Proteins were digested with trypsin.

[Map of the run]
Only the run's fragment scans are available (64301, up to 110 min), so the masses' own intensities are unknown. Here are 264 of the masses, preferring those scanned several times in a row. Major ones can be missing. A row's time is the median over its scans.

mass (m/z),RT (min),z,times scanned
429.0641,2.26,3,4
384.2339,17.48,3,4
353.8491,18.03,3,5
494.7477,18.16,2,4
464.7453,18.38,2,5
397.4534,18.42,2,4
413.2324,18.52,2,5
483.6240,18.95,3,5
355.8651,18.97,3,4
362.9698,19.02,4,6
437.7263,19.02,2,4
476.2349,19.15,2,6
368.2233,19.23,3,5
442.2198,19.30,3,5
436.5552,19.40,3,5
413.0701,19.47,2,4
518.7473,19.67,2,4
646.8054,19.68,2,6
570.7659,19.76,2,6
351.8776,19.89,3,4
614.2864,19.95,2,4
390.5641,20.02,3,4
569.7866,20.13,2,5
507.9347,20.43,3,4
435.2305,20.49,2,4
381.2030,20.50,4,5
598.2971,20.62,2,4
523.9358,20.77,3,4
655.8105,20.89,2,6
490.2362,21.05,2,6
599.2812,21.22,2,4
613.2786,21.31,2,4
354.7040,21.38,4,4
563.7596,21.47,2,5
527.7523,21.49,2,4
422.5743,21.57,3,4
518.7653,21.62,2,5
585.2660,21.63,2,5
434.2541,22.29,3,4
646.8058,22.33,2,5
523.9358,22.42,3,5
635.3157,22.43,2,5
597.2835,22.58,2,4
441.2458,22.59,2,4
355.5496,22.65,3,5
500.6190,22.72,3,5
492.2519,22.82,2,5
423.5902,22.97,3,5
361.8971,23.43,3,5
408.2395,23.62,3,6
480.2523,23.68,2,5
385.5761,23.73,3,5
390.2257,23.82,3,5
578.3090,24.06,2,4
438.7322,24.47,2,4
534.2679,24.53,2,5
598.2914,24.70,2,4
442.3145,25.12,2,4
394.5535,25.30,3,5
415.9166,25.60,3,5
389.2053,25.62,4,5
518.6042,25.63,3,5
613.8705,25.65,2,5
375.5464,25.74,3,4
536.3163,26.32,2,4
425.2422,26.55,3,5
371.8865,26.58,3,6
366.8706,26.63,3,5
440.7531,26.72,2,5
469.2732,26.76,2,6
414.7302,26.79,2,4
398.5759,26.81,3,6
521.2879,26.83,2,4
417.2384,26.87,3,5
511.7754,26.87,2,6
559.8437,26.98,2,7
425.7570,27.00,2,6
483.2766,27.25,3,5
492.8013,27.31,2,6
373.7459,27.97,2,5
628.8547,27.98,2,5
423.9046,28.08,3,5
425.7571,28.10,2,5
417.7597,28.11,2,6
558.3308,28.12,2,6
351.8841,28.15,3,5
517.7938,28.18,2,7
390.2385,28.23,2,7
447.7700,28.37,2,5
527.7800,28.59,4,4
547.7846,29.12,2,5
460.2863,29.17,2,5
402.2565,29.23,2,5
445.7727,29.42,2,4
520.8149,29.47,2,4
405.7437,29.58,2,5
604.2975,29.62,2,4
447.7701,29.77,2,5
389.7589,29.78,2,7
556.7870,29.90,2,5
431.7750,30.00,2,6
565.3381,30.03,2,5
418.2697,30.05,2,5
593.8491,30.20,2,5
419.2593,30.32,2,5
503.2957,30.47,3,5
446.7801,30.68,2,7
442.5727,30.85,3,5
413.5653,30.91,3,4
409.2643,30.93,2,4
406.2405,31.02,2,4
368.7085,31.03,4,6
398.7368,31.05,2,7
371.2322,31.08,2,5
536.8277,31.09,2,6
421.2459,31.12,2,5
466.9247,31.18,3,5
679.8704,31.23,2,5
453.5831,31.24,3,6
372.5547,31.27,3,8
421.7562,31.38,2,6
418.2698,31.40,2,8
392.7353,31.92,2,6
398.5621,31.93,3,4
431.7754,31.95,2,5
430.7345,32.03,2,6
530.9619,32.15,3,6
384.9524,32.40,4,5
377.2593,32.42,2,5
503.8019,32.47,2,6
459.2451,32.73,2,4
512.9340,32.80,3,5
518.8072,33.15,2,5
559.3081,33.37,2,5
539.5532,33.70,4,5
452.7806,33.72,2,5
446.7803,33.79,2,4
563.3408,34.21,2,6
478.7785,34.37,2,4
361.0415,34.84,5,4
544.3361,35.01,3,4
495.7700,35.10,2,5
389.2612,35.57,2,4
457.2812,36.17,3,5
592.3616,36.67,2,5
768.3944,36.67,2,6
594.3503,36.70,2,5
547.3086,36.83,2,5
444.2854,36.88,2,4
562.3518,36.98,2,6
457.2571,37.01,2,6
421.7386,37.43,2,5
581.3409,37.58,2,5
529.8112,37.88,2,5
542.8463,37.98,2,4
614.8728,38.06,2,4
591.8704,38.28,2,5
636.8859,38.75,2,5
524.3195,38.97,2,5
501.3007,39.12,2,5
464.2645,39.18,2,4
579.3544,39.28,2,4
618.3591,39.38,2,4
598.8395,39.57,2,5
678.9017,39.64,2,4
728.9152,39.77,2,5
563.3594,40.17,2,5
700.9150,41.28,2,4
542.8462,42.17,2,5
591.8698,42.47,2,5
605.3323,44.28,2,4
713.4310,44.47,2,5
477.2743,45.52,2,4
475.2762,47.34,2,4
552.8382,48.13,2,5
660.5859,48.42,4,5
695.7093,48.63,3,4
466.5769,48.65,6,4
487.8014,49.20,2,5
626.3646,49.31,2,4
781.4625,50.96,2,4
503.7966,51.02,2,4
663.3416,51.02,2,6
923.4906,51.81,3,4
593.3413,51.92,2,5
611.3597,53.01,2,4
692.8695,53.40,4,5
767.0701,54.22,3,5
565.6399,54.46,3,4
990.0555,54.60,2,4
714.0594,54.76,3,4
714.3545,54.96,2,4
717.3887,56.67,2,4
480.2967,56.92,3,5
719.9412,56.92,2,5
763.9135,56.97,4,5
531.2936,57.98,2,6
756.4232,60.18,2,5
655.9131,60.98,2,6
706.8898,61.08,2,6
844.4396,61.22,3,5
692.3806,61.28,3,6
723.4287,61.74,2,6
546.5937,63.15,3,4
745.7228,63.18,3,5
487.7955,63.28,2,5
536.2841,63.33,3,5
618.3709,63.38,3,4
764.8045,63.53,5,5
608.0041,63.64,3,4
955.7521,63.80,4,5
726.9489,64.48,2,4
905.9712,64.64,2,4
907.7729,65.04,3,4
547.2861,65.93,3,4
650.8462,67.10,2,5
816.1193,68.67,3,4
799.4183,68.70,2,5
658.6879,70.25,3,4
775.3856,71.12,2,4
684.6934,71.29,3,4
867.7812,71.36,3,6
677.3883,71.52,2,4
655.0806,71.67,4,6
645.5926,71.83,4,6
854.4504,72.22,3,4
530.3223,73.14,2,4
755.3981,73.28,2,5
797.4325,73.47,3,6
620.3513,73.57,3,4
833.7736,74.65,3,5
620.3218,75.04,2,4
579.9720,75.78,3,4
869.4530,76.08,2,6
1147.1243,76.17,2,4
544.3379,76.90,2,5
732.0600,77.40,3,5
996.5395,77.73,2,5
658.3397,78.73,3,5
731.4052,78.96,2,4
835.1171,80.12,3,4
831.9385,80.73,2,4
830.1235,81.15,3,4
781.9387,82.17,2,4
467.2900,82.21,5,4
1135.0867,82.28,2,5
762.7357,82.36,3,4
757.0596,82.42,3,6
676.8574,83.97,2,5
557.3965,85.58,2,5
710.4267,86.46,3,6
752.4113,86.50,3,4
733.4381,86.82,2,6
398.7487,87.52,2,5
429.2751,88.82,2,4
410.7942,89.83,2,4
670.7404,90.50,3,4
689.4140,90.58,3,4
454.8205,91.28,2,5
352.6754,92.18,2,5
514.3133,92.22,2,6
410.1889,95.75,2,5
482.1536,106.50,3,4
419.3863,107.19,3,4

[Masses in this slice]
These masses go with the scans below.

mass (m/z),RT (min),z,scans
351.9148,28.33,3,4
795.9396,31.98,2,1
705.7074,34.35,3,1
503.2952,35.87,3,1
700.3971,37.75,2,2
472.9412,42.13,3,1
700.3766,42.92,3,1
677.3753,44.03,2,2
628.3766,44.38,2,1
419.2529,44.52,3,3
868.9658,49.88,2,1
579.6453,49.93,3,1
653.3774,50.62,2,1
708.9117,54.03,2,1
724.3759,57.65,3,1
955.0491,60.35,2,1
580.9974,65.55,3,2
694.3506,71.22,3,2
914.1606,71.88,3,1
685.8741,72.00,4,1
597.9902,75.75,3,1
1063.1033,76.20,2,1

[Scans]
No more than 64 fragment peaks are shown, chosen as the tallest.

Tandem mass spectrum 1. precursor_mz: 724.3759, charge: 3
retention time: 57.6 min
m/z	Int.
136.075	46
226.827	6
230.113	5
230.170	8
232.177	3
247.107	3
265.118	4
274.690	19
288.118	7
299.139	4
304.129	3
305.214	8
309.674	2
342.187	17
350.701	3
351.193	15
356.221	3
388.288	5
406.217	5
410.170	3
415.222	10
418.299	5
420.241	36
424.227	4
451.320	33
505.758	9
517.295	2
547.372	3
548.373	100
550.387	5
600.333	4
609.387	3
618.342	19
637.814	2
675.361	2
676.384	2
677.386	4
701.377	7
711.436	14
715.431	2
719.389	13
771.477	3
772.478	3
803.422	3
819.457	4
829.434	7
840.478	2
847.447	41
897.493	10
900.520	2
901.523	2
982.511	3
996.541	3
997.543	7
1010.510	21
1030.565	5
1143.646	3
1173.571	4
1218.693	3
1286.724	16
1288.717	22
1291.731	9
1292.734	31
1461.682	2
ID: (tmtpro)-DPTTQYYTGEYPK(tmtpro) (very high, 99%)
Assigned peaks:
y2	548.373
Y immonium	136.075
b5	847.447
b1	420.241
y1	451.320
b6	1010.510
y2²⁺	274.690
b3	618.342
y3	711.436
b4	719.389
y5	897.493
whole tag	305.214
b5-H2O	829.434
b4-H2O	701.377
int TGE	288.118
int TQ	230.113
b7	1173.571
int YT	265.118
b3-H2O	600.333
a5	819.457
a6	982.511
int YT-H2O	247.107
y3²⁺	356.221
b2	517.295
y4	840.478

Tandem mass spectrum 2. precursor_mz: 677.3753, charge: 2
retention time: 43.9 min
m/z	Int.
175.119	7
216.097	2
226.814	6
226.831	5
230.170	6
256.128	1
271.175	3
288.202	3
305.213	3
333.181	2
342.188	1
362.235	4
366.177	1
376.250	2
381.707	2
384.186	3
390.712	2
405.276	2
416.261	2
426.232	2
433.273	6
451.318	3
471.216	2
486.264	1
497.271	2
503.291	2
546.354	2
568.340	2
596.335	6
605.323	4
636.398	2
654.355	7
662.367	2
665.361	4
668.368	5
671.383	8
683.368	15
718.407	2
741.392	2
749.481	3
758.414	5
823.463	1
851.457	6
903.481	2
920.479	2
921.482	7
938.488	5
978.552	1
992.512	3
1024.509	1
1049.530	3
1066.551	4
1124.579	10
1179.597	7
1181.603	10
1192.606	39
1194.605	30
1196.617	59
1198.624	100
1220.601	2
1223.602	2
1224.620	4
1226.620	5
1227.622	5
ID: (tmtpro)-GAYSPASQIR (very high, 99%)
Assigned peaks:
b4	683.368
y6	671.383
y8	921.482
y6-NH3	654.355
y1	175.119
b3	596.335
b6	851.457
b2	433.273
y7	758.414
precursor-H2O²⁺	668.368
b7	938.488
b8	1066.551
b4-H2O	665.361
b1	362.235
b8-NH3	1049.530
y2-NH3	271.175
y9	992.512
int PASQ	384.186
whole tag	305.213
y2	288.202
b7-H2O	920.479
y4	503.291
int PASQI	497.271
a2	405.276
a3	568.340
y3	416.261
y7-NH3	741.392
a6	823.463
y4-NH3	486.264
int SPA	256.128

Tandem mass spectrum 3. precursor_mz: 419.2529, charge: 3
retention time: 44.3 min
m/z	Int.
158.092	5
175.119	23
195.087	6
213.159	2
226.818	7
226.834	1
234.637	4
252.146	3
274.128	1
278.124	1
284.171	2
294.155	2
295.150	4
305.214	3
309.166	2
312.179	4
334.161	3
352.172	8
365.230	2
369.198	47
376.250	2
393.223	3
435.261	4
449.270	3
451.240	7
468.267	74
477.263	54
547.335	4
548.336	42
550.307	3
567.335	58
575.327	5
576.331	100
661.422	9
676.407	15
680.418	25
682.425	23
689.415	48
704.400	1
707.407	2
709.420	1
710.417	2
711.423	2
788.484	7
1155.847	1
ID: (tmtpro)-N(deam)GVIVVGHR (high, 95%)
Assigned peaks:
b3	576.331
y4	468.267
y5	567.335
b2	477.263
b4	689.415
y3	369.198
a3	548.336
y6	680.418
y1	175.119
a4	661.422
y3-NH3	352.172
y4-NH3	451.240
b5	788.484
int GH	195.087
y1-NH3	158.092
y4²⁺	234.637
y2	312.179
y2-NH3	295.150
a2	449.270
whole tag	305.214
y5-NH3	550.307
int VVGH	393.223
int VGH	294.155
int VI	213.159
y5²⁺	284.171

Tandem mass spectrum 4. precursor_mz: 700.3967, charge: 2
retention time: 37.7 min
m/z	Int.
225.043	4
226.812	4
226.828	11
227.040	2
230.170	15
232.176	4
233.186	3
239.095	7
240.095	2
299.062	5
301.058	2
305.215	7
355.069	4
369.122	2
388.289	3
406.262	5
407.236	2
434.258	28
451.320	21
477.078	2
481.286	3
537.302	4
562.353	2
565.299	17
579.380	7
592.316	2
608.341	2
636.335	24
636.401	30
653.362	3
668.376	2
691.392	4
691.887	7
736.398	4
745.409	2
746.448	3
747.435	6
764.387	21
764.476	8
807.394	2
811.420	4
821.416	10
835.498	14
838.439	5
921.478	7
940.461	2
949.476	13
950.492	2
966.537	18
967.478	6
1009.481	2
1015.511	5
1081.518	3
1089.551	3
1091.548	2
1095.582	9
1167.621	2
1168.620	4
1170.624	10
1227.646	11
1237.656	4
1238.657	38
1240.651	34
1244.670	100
ID: (tmtpro)-EMAQGQK(tmtpro) (very high, 99%)
Assigned peaks:
y3	636.401
b1	434.258
b3	636.335
y1	451.320
b4	764.387
y6	966.537
b2	565.299
y5	835.498
b6	949.476
b5	821.416
whole tag	305.215
y2	579.380
precursor-NH3²⁺	691.887
a6	921.478
y4-NH3	747.435
a1	406.262
precursor-H2O²⁺	691.392
a4	736.398
a2	537.302
y4-H2O	746.448
a3	608.341
y2-NH3	562.353

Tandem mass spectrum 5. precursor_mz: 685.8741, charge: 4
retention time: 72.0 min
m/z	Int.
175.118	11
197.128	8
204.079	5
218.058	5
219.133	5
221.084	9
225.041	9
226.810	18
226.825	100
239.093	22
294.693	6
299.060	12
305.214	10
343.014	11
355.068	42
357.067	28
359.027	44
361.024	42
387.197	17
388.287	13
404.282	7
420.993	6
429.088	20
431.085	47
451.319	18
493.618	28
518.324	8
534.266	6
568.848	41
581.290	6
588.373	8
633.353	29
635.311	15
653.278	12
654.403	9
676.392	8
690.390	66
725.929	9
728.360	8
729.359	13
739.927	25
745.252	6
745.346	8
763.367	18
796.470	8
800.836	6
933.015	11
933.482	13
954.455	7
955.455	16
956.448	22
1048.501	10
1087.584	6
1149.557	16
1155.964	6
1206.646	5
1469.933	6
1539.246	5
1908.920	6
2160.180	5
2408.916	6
ID: (tmtpro)-VNDAK(tmtpro)ENVLTDGIQTFPDR (very high, 99%)
Assigned peaks:
b7²⁺	690.390
b5²⁺	568.848
b3	633.353
b8²⁺	739.927
y6	763.367
y3	387.197
y10	1149.557
y5	635.311
y8	933.482
b12²⁺	933.015
y1	175.118
y9	1048.501
whole tag	305.214
b2	518.324
b9²⁺	796.470
int K(tmtpro)EN	676.392
b1	404.282
y4	534.266

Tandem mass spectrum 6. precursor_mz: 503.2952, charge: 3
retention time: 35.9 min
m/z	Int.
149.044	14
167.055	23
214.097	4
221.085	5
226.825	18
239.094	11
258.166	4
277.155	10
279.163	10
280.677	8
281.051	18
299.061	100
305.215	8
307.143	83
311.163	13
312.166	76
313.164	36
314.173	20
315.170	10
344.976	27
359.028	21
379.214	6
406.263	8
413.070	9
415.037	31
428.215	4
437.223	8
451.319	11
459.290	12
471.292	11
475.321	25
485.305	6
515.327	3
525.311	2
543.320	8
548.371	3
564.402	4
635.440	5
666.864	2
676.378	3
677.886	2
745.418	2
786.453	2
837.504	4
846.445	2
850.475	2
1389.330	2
ID: (tmtpro)-THQSDALK(tmtpro) (high, 90%)
Assigned peaks:
y1	451.319
whole tag	305.215
b5²⁺	437.223
b2	543.320
b1	406.263
y3	635.440
y2	564.402
y5	837.504
b5-H2O²⁺	428.215
a2	515.327
b2-H2O	525.311

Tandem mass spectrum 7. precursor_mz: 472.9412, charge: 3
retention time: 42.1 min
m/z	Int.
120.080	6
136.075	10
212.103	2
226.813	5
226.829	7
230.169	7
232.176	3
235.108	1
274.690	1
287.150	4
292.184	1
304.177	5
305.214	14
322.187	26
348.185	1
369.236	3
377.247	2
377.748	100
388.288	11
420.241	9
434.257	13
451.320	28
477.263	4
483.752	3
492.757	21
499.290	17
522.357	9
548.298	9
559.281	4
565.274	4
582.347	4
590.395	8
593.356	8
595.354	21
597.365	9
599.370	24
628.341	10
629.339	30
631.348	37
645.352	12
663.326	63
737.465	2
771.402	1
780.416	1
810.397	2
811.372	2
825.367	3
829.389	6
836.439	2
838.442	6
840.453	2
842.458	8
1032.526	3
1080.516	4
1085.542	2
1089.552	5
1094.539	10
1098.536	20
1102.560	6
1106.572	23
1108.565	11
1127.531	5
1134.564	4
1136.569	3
ID: (tmtpro)-DGADFRK(tmtpro) (very high, 98%)
Assigned peaks:
y3²⁺	377.748
b4	663.326
y1	451.320
y6²⁺	499.290
whole tag	305.214
b1	420.241
b3	548.298
y2-NH3	590.395
F immonium	120.080
b2	477.263
b6²⁺	483.752
y3-NH3²⁺	369.236
y3-NH3	737.465
b5	810.397

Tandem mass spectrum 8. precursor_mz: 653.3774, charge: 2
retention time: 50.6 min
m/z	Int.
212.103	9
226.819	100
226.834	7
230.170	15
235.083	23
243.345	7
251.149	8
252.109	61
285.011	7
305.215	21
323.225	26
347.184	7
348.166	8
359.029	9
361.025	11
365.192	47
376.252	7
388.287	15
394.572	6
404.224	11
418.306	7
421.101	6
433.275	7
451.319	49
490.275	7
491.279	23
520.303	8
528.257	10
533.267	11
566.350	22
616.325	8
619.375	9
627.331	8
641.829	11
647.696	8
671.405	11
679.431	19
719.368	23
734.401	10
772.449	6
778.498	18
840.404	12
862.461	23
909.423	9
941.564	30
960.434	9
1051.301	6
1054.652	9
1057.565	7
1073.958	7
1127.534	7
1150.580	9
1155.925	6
ID: NHLYVIDK(tmtpro) (very high, 99%)
Assigned peaks:
b2	252.109
y1	451.319
b3	365.192
y5	941.564
b2-NH3	235.083
y2	566.350
whole tag	305.215
y3	679.431
y4	778.498
b4	528.257
y6	1054.652
b3-NH3	348.166
b5	627.331
b3-H2O	347.184

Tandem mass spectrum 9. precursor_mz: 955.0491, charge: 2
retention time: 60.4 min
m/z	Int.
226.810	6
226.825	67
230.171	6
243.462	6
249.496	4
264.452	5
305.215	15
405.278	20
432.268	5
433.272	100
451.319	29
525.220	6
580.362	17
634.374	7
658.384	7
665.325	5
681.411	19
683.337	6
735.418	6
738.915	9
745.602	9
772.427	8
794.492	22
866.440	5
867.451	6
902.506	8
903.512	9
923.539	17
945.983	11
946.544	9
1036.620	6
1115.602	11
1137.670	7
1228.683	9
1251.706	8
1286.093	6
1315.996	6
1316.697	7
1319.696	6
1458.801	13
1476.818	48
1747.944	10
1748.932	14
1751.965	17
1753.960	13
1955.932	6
ID: (tmtpro)-QPGANTLELTEK(tmtpro) (very high, 99%)
Assigned peaks:
b1	433.272
y11	1476.818
y1	451.319
y4	794.492
a1	405.278
y3	681.411
y5	923.539
y2	580.362
whole tag	305.215
b8	1115.602
y11²⁺	738.915
b9	1228.683
y8	1251.706
b5	772.427
y7	1137.670
b4	658.384
y6	1036.620

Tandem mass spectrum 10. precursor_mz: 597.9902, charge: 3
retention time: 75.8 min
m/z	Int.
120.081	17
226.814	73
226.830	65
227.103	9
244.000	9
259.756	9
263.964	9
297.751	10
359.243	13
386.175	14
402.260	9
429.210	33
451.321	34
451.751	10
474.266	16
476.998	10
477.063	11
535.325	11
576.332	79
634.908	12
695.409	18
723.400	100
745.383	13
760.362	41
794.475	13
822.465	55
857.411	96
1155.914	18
ID: (tmtpro)-GVDFVIPGNDDAIR (very high, 99%)
Assigned peaks:
b4	723.400
y8	857.411
b3	576.332
b5	822.465
y7	760.362
y8²⁺	429.210
a4	695.409
F immonium	120.081
y4	474.266
y3	359.243
a5	794.475

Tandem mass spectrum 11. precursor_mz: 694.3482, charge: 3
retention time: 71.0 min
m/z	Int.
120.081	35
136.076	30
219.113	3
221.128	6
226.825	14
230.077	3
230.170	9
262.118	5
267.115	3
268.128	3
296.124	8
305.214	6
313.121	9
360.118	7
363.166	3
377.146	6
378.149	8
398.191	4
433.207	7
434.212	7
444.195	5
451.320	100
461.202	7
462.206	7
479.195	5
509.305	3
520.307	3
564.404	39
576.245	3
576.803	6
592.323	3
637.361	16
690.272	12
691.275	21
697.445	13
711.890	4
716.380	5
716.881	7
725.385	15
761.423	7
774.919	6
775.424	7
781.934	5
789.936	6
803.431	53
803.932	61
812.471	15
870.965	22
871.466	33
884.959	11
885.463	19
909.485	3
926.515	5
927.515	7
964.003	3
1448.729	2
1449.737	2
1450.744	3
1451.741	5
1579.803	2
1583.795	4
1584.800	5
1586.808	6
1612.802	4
ID: (tmtpro)-TGEQFERPVTVGYMY (low, 50%)
Assigned peaks:
b12²⁺ M+1	803.932
b12²⁺	803.431
F immonium	120.081
Y immonium	136.076
b13²⁺ M+1	885.463
b10²⁺	725.385
b13²⁺	884.959
y2	313.121
b11²⁺ M+1	775.424
b10-H2O²⁺ M+1	716.881
whole tag	305.214
b7²⁺	576.803
b11²⁺	774.919
b10-H2O²⁺	716.380
b3	592.323

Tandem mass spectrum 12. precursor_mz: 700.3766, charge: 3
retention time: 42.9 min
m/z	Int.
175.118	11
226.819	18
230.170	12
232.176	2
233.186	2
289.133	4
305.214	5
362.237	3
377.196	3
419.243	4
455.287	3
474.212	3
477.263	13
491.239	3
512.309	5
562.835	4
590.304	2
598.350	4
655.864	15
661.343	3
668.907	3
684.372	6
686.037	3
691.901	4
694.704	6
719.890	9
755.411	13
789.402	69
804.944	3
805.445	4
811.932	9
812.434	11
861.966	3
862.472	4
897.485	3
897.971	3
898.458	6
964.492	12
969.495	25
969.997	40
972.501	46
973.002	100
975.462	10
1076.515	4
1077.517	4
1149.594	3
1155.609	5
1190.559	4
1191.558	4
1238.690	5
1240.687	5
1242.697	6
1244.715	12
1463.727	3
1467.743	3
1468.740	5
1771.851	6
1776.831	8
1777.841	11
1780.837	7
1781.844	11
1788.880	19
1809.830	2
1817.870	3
ID: (tmtpro)-GDK(tmtpro)NTADGAAVNAMR (very high, 99%)
Assigned peaks:
y8	789.402
b7²⁺	655.864
b2	477.263
b10²⁺	755.411
y13²⁺ M+1	812.434
y1	175.118
y10	975.462
y13²⁺	811.932
b9²⁺	719.890
b8²⁺	684.372
precursor-NH3³⁺	694.704
whole tag	305.214
b4²⁺	512.309
b5²⁺	562.835
b6²⁺	598.350
b12²⁺ M+1	862.472
y11 M+1	1077.517
y11	1076.515
y12 M+1	1191.558
y12	1190.559
b11²⁺ M+1	805.445
y2-NH3	289.133
b12²⁺	861.966
y6	661.343
y4	491.239
y3	377.196
y4-NH3	474.212
b3²⁺	455.287
b11²⁺	804.944
b13²⁺	897.485
b1	362.237
y5	590.304

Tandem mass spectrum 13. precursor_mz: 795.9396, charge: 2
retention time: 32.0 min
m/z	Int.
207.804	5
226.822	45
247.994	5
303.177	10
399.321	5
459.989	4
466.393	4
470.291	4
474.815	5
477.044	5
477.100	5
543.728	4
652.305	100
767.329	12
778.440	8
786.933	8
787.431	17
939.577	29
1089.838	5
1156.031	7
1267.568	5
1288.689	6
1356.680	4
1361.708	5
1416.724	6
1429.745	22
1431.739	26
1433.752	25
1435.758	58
ID: (tmtpro)-SK(tmtpro)N(deam)GYEGAR (low, 45%)
Assigned peaks:
y6	652.305
b3	939.577
precursor-NH3²⁺	787.431
y7	767.329
y3	303.177
precursor-H2O²⁺	786.933
b6	1288.689

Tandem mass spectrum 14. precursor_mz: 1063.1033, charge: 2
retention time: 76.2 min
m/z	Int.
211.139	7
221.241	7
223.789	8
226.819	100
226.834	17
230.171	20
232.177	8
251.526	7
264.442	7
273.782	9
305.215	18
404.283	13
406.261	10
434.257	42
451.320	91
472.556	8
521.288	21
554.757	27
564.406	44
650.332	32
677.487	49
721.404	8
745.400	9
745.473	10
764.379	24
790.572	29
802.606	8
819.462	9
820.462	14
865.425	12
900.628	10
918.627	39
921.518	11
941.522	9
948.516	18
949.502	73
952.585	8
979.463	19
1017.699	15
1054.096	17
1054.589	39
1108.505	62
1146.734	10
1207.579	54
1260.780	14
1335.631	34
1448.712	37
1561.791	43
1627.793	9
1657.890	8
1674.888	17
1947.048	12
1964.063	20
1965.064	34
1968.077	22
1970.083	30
ID: (tmtpro)-ESENTNEVQLLLK(tmtpro) (very high, 99%)
Assigned peaks:
y1	451.320
b7	1108.505
b8	1207.579
y3	677.487
y2	564.406
b11	1561.791
b1	434.257
y5	918.627
precursor-NH3²⁺	1054.589
b10	1448.712
b9	1335.631
b3	650.332
y4	790.572
b4	764.379
b2	521.288
b6	979.463
whole tag	305.215
precursor-H2O²⁺	1054.096
b12	1674.888
y6	1017.699
y8	1260.780
b5	865.425
y7	1146.734
a1	406.261

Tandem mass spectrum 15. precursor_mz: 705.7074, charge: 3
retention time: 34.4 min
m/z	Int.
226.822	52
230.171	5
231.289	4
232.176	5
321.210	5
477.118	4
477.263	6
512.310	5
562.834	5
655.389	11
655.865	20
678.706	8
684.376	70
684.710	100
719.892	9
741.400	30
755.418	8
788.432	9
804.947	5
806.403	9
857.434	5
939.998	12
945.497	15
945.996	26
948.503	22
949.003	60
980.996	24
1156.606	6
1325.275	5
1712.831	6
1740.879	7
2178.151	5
Relative to scan 12, the neutral mass is about 15.99 Da heavier. Shared peaks include that scan's b2, b4²⁺, b5²⁺, b7²⁺, b8²⁺, b9²⁺, b10²⁺ and b11²⁺.
ID: (tmtpro)-GDK(tmtpro)NTADGAAVNAM(ox)R (very high, 99%)
Assigned peaks:
b8²⁺	684.376
y8-CH4SO	741.400
b7²⁺	655.865
b9²⁺	719.892
b10²⁺	755.418
b2	477.263
b4²⁺	512.310
b5²⁺	562.834
b11²⁺	804.947

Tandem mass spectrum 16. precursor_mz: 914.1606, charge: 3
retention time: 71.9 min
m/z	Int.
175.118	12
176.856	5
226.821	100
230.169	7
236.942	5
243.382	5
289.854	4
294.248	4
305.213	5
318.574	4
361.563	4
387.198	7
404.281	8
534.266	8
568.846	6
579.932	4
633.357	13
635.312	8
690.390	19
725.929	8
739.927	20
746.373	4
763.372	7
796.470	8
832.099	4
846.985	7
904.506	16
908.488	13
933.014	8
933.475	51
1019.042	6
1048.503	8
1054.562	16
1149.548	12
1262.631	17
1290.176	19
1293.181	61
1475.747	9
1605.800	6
Same neutral mass as scan 5, in a different charge state and at about the same time. Recurring here: that scan's y1, y3, y4, y5, y6, y8, y9 and y10.
ID: (tmtpro)-VNDAK(tmtpro)ENVLTDGIQTFPDR (very high, 99%)
Assigned peaks:
y8	933.475
b8²⁺	739.927
b7²⁺	690.390
y11	1262.631
b11²⁺	904.506
y16²⁺	1054.562
b3	633.357
precursor-NH3³⁺	908.488
y1	175.118
y10	1149.548
y13	1475.747
y4	534.266
y5	635.312
b1	404.281
b12²⁺	933.014
y9	1048.503
b9²⁺	796.470
y3	387.198
y6	763.372
b10²⁺	846.985
y15²⁺	1019.042
b5²⁺	568.846
whole tag	305.213

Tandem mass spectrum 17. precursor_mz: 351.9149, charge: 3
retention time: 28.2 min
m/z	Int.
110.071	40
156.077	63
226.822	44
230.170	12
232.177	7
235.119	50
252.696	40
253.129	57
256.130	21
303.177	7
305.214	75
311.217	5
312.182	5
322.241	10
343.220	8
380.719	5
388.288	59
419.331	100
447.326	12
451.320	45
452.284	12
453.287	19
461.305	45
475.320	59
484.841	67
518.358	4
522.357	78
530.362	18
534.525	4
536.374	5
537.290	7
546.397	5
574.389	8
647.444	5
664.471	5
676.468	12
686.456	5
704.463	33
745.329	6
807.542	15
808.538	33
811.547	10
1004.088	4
ID: unassigned

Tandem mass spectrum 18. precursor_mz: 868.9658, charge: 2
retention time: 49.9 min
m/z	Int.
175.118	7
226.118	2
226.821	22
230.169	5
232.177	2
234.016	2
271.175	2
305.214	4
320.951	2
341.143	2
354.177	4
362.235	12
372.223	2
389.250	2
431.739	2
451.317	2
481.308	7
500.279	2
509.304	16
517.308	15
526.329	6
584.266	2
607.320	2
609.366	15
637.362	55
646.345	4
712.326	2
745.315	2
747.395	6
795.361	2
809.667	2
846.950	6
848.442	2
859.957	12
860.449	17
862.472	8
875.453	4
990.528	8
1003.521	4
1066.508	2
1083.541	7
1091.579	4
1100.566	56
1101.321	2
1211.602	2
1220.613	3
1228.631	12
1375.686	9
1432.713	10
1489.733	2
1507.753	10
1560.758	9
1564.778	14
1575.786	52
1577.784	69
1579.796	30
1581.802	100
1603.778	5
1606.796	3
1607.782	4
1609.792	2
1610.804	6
ID: (tmtpro)-GFQPQQTEQTLR (very high, 99%)
Assigned peaks:
y9	1100.566
b3	637.362
precursor-NH3²⁺	860.449
b2	509.304
y4	517.308
a3	609.366
b1	362.235
precursor-H2O²⁺	859.957
y10	1228.631
b10-NH3	1432.713
y11	1375.686
b6	990.528
b5	862.472
a2	481.308
y1	175.118
y9-NH3	1083.541
y6	747.395
int QPQ	354.177
y7	875.453
y5	646.345
b7	1091.579
whole tag	305.214
y8	1003.521
b8	1220.613
int PQQTEQ	712.326
int PQQTE	584.266
y3	389.250
y10-NH3	1211.602
y3-NH3	372.223
y4-NH3	500.279
int QP	226.118
y2-NH3	271.175

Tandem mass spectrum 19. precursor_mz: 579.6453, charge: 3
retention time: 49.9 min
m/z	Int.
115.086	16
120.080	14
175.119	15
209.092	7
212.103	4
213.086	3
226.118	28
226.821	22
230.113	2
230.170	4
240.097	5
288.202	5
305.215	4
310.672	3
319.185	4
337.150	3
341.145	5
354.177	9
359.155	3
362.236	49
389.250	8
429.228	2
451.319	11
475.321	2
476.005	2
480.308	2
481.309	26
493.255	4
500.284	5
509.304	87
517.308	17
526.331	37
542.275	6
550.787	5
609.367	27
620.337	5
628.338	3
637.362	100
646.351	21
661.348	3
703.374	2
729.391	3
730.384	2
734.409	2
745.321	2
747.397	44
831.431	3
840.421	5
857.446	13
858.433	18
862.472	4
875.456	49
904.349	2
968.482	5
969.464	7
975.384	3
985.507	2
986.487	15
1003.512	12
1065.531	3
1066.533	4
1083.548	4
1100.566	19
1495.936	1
Same neutral mass as scan 18, in a different charge state and at about the same time. The peaks in common include that scan's y1, y3, y4, y5, y6, y7, y8 and y9.
ID: (tmtpro)-GFQPQQTEQTLR (very high, 99%)
Assigned peaks:
b3	637.362
b2	509.304
y7	875.456
b1	362.236
y6	747.397
int QP	226.118
a3	609.367
a2	481.309
y5	646.351
y9	1100.566
y7-NH3	858.433
y4	517.308
y1	175.119
y8-NH3	986.487
F immonium	120.080
y7-H2O	857.446
y8	1003.512
int QPQ	354.177
y3	389.250
y9-NH3²⁺	542.275
y4-NH3	500.284
b3-NH3	620.337
y9²⁺	550.787
int QTE-H2O	341.145
y2	288.202
y8-H2O²⁺	493.255
whole tag	305.215
int QT-H2O	212.103
b5	862.472
y9-NH3	1083.548
int QTE	359.155
y5-H2O	628.338
y6-H2O	729.391
y7-H2O²⁺	429.228
int QT	230.113
y8-H2O	985.507
b4	734.409

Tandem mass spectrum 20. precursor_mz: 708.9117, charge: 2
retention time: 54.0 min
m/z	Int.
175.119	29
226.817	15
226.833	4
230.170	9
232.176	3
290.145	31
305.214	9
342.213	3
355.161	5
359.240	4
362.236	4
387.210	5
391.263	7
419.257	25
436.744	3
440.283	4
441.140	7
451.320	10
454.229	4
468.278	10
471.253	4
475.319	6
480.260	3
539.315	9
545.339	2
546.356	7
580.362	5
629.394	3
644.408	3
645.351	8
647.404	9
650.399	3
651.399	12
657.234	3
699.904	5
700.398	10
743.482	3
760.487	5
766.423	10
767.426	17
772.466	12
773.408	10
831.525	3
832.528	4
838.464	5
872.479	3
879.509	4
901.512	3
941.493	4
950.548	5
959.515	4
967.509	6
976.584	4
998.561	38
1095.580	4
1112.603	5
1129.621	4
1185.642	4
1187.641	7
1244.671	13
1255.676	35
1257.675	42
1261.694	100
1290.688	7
ID: (tmtpro)-NPEQVSVALR (very high, 99%)
Assigned peaks:
y9	998.561
y1	175.119
b1	419.257
y7	772.466
precursor-NH3²⁺	700.398
b4	773.408
whole tag	305.214
b3	645.351
a1	391.263
int PEQ	355.161
precursor-H2O²⁺	699.904
b8	1129.621
b6	959.515
b6-H2O	941.493
y3	359.240
int PEQV	454.229
b5	872.479
y6	644.408
y8	901.512
y3-NH3	342.213
y5	545.339

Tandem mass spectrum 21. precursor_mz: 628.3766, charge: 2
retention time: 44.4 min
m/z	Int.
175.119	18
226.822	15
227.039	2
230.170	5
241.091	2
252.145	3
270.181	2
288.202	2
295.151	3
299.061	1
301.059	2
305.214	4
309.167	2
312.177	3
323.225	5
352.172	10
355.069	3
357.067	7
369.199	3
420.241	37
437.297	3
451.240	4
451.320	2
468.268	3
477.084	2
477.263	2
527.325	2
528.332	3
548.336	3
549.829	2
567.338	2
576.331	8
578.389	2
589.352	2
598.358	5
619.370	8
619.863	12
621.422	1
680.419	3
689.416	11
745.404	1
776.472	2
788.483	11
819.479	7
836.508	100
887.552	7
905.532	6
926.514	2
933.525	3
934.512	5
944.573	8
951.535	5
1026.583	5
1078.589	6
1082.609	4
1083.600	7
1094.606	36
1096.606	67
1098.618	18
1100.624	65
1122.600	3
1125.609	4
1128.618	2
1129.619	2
Same neutral mass as scan 3, at another charge and at about the same time. Shared peaks include scan 3's b4, b5, y1, y2, y3, y4, y5 and y6.
ID: (tmtpro)-N(deam)GVIVVGHR (very high, 99%)
Assigned peaks:
y8	836.508
b1	420.241
y1	175.119
precursor-NH3²⁺	619.863
b4	689.416
b5	788.483
y3-NH3	352.172
precursor-H2O²⁺	619.370
b7	944.573
b3	576.331
y8-NH3	819.479
b6	887.552
whole tag	305.214
y4-NH3	451.240
y3	369.199
y4	468.268
y2-NH3	295.151
y6	680.419
y2	312.177
a3	548.336
y5	567.338
b2	477.263
int GVI	270.181

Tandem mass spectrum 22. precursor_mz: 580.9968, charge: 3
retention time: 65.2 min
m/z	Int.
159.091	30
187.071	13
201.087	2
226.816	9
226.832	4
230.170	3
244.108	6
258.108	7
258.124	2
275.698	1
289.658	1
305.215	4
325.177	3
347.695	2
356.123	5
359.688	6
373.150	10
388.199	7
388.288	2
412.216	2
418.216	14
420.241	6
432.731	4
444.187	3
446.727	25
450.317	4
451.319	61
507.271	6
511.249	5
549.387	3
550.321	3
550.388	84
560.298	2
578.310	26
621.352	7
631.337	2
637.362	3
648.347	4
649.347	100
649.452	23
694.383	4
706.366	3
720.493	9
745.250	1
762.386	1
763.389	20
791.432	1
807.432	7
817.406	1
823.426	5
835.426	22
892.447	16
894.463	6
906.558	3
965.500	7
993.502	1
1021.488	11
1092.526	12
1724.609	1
ID: (tmtpro)-DSAAWGEAVVK(tmtpro) (very high, 99%)
Assigned peaks:
b4	649.347
y2	550.388
y1	451.319
W immonium	159.091
b3	578.310
y3	649.452
b5	835.426
b6	892.447
int GE	187.071
b8	1092.526
b7	1021.488
int WGE	373.150
y4	720.493
a4	621.352
int GEA	258.108
a5	807.432
b1	420.241
int WG	244.108
b2	507.271
whole tag	305.215
a3	550.321
int AWGE	444.187
y6	906.558
b3-H2O	560.298
int AW	258.124
int EA	201.087
b4-H2O	631.337
y2²⁺	275.698

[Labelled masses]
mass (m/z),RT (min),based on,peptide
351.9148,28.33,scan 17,no label
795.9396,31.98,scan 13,(tmtpro)-SK(tmtpro)N(deam)GYEGAR (only a guess)
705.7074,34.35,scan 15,(tmtpro)-GDK(tmtpro)NTADGAAVNAM(ox)R
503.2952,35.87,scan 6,(tmtpro)-THQSDALK(tmtpro)
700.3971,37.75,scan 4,(tmtpro)-EMAQGQK(tmtpro)
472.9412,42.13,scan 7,(tmtpro)-DGADFRK(tmtpro)
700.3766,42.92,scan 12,(tmtpro)-GDK(tmtpro)NTADGAAVNAMR
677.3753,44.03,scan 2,(tmtpro)-GAYSPASQIR
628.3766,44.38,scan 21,(tmtpro)-N(deam)GVIVVGHR
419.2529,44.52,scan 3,(tmtpro)-N(deam)GVIVVGHR
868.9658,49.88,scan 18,(tmtpro)-GFQPQQTEQTLR
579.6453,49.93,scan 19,(tmtpro)-GFQPQQTEQTLR
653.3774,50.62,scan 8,NHLYVIDK(tmtpro)
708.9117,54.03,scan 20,(tmtpro)-NPEQVSVALR
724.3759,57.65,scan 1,(tmtpro)-DPTTQYYTGEYPK(tmtpro)
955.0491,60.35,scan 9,(tmtpro)-QPGANTLELTEK(tmtpro)
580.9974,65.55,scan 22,(tmtpro)-DSAAWGEAVVK(tmtpro)
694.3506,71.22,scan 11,(tmtpro)-TGEQFERPVTVGYMY (uncertain)
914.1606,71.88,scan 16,(tmtpro)-VNDAK(tmtpro)ENVLTDGIQTFPDR
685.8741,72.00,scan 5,(tmtpro)-VNDAK(tmtpro)ENVLTDGIQTFPDR
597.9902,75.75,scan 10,(tmtpro)-GVDFVIPGNDDAIR
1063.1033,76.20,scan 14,(tmtpro)-ESENTNEVQLLLK(tmtpro)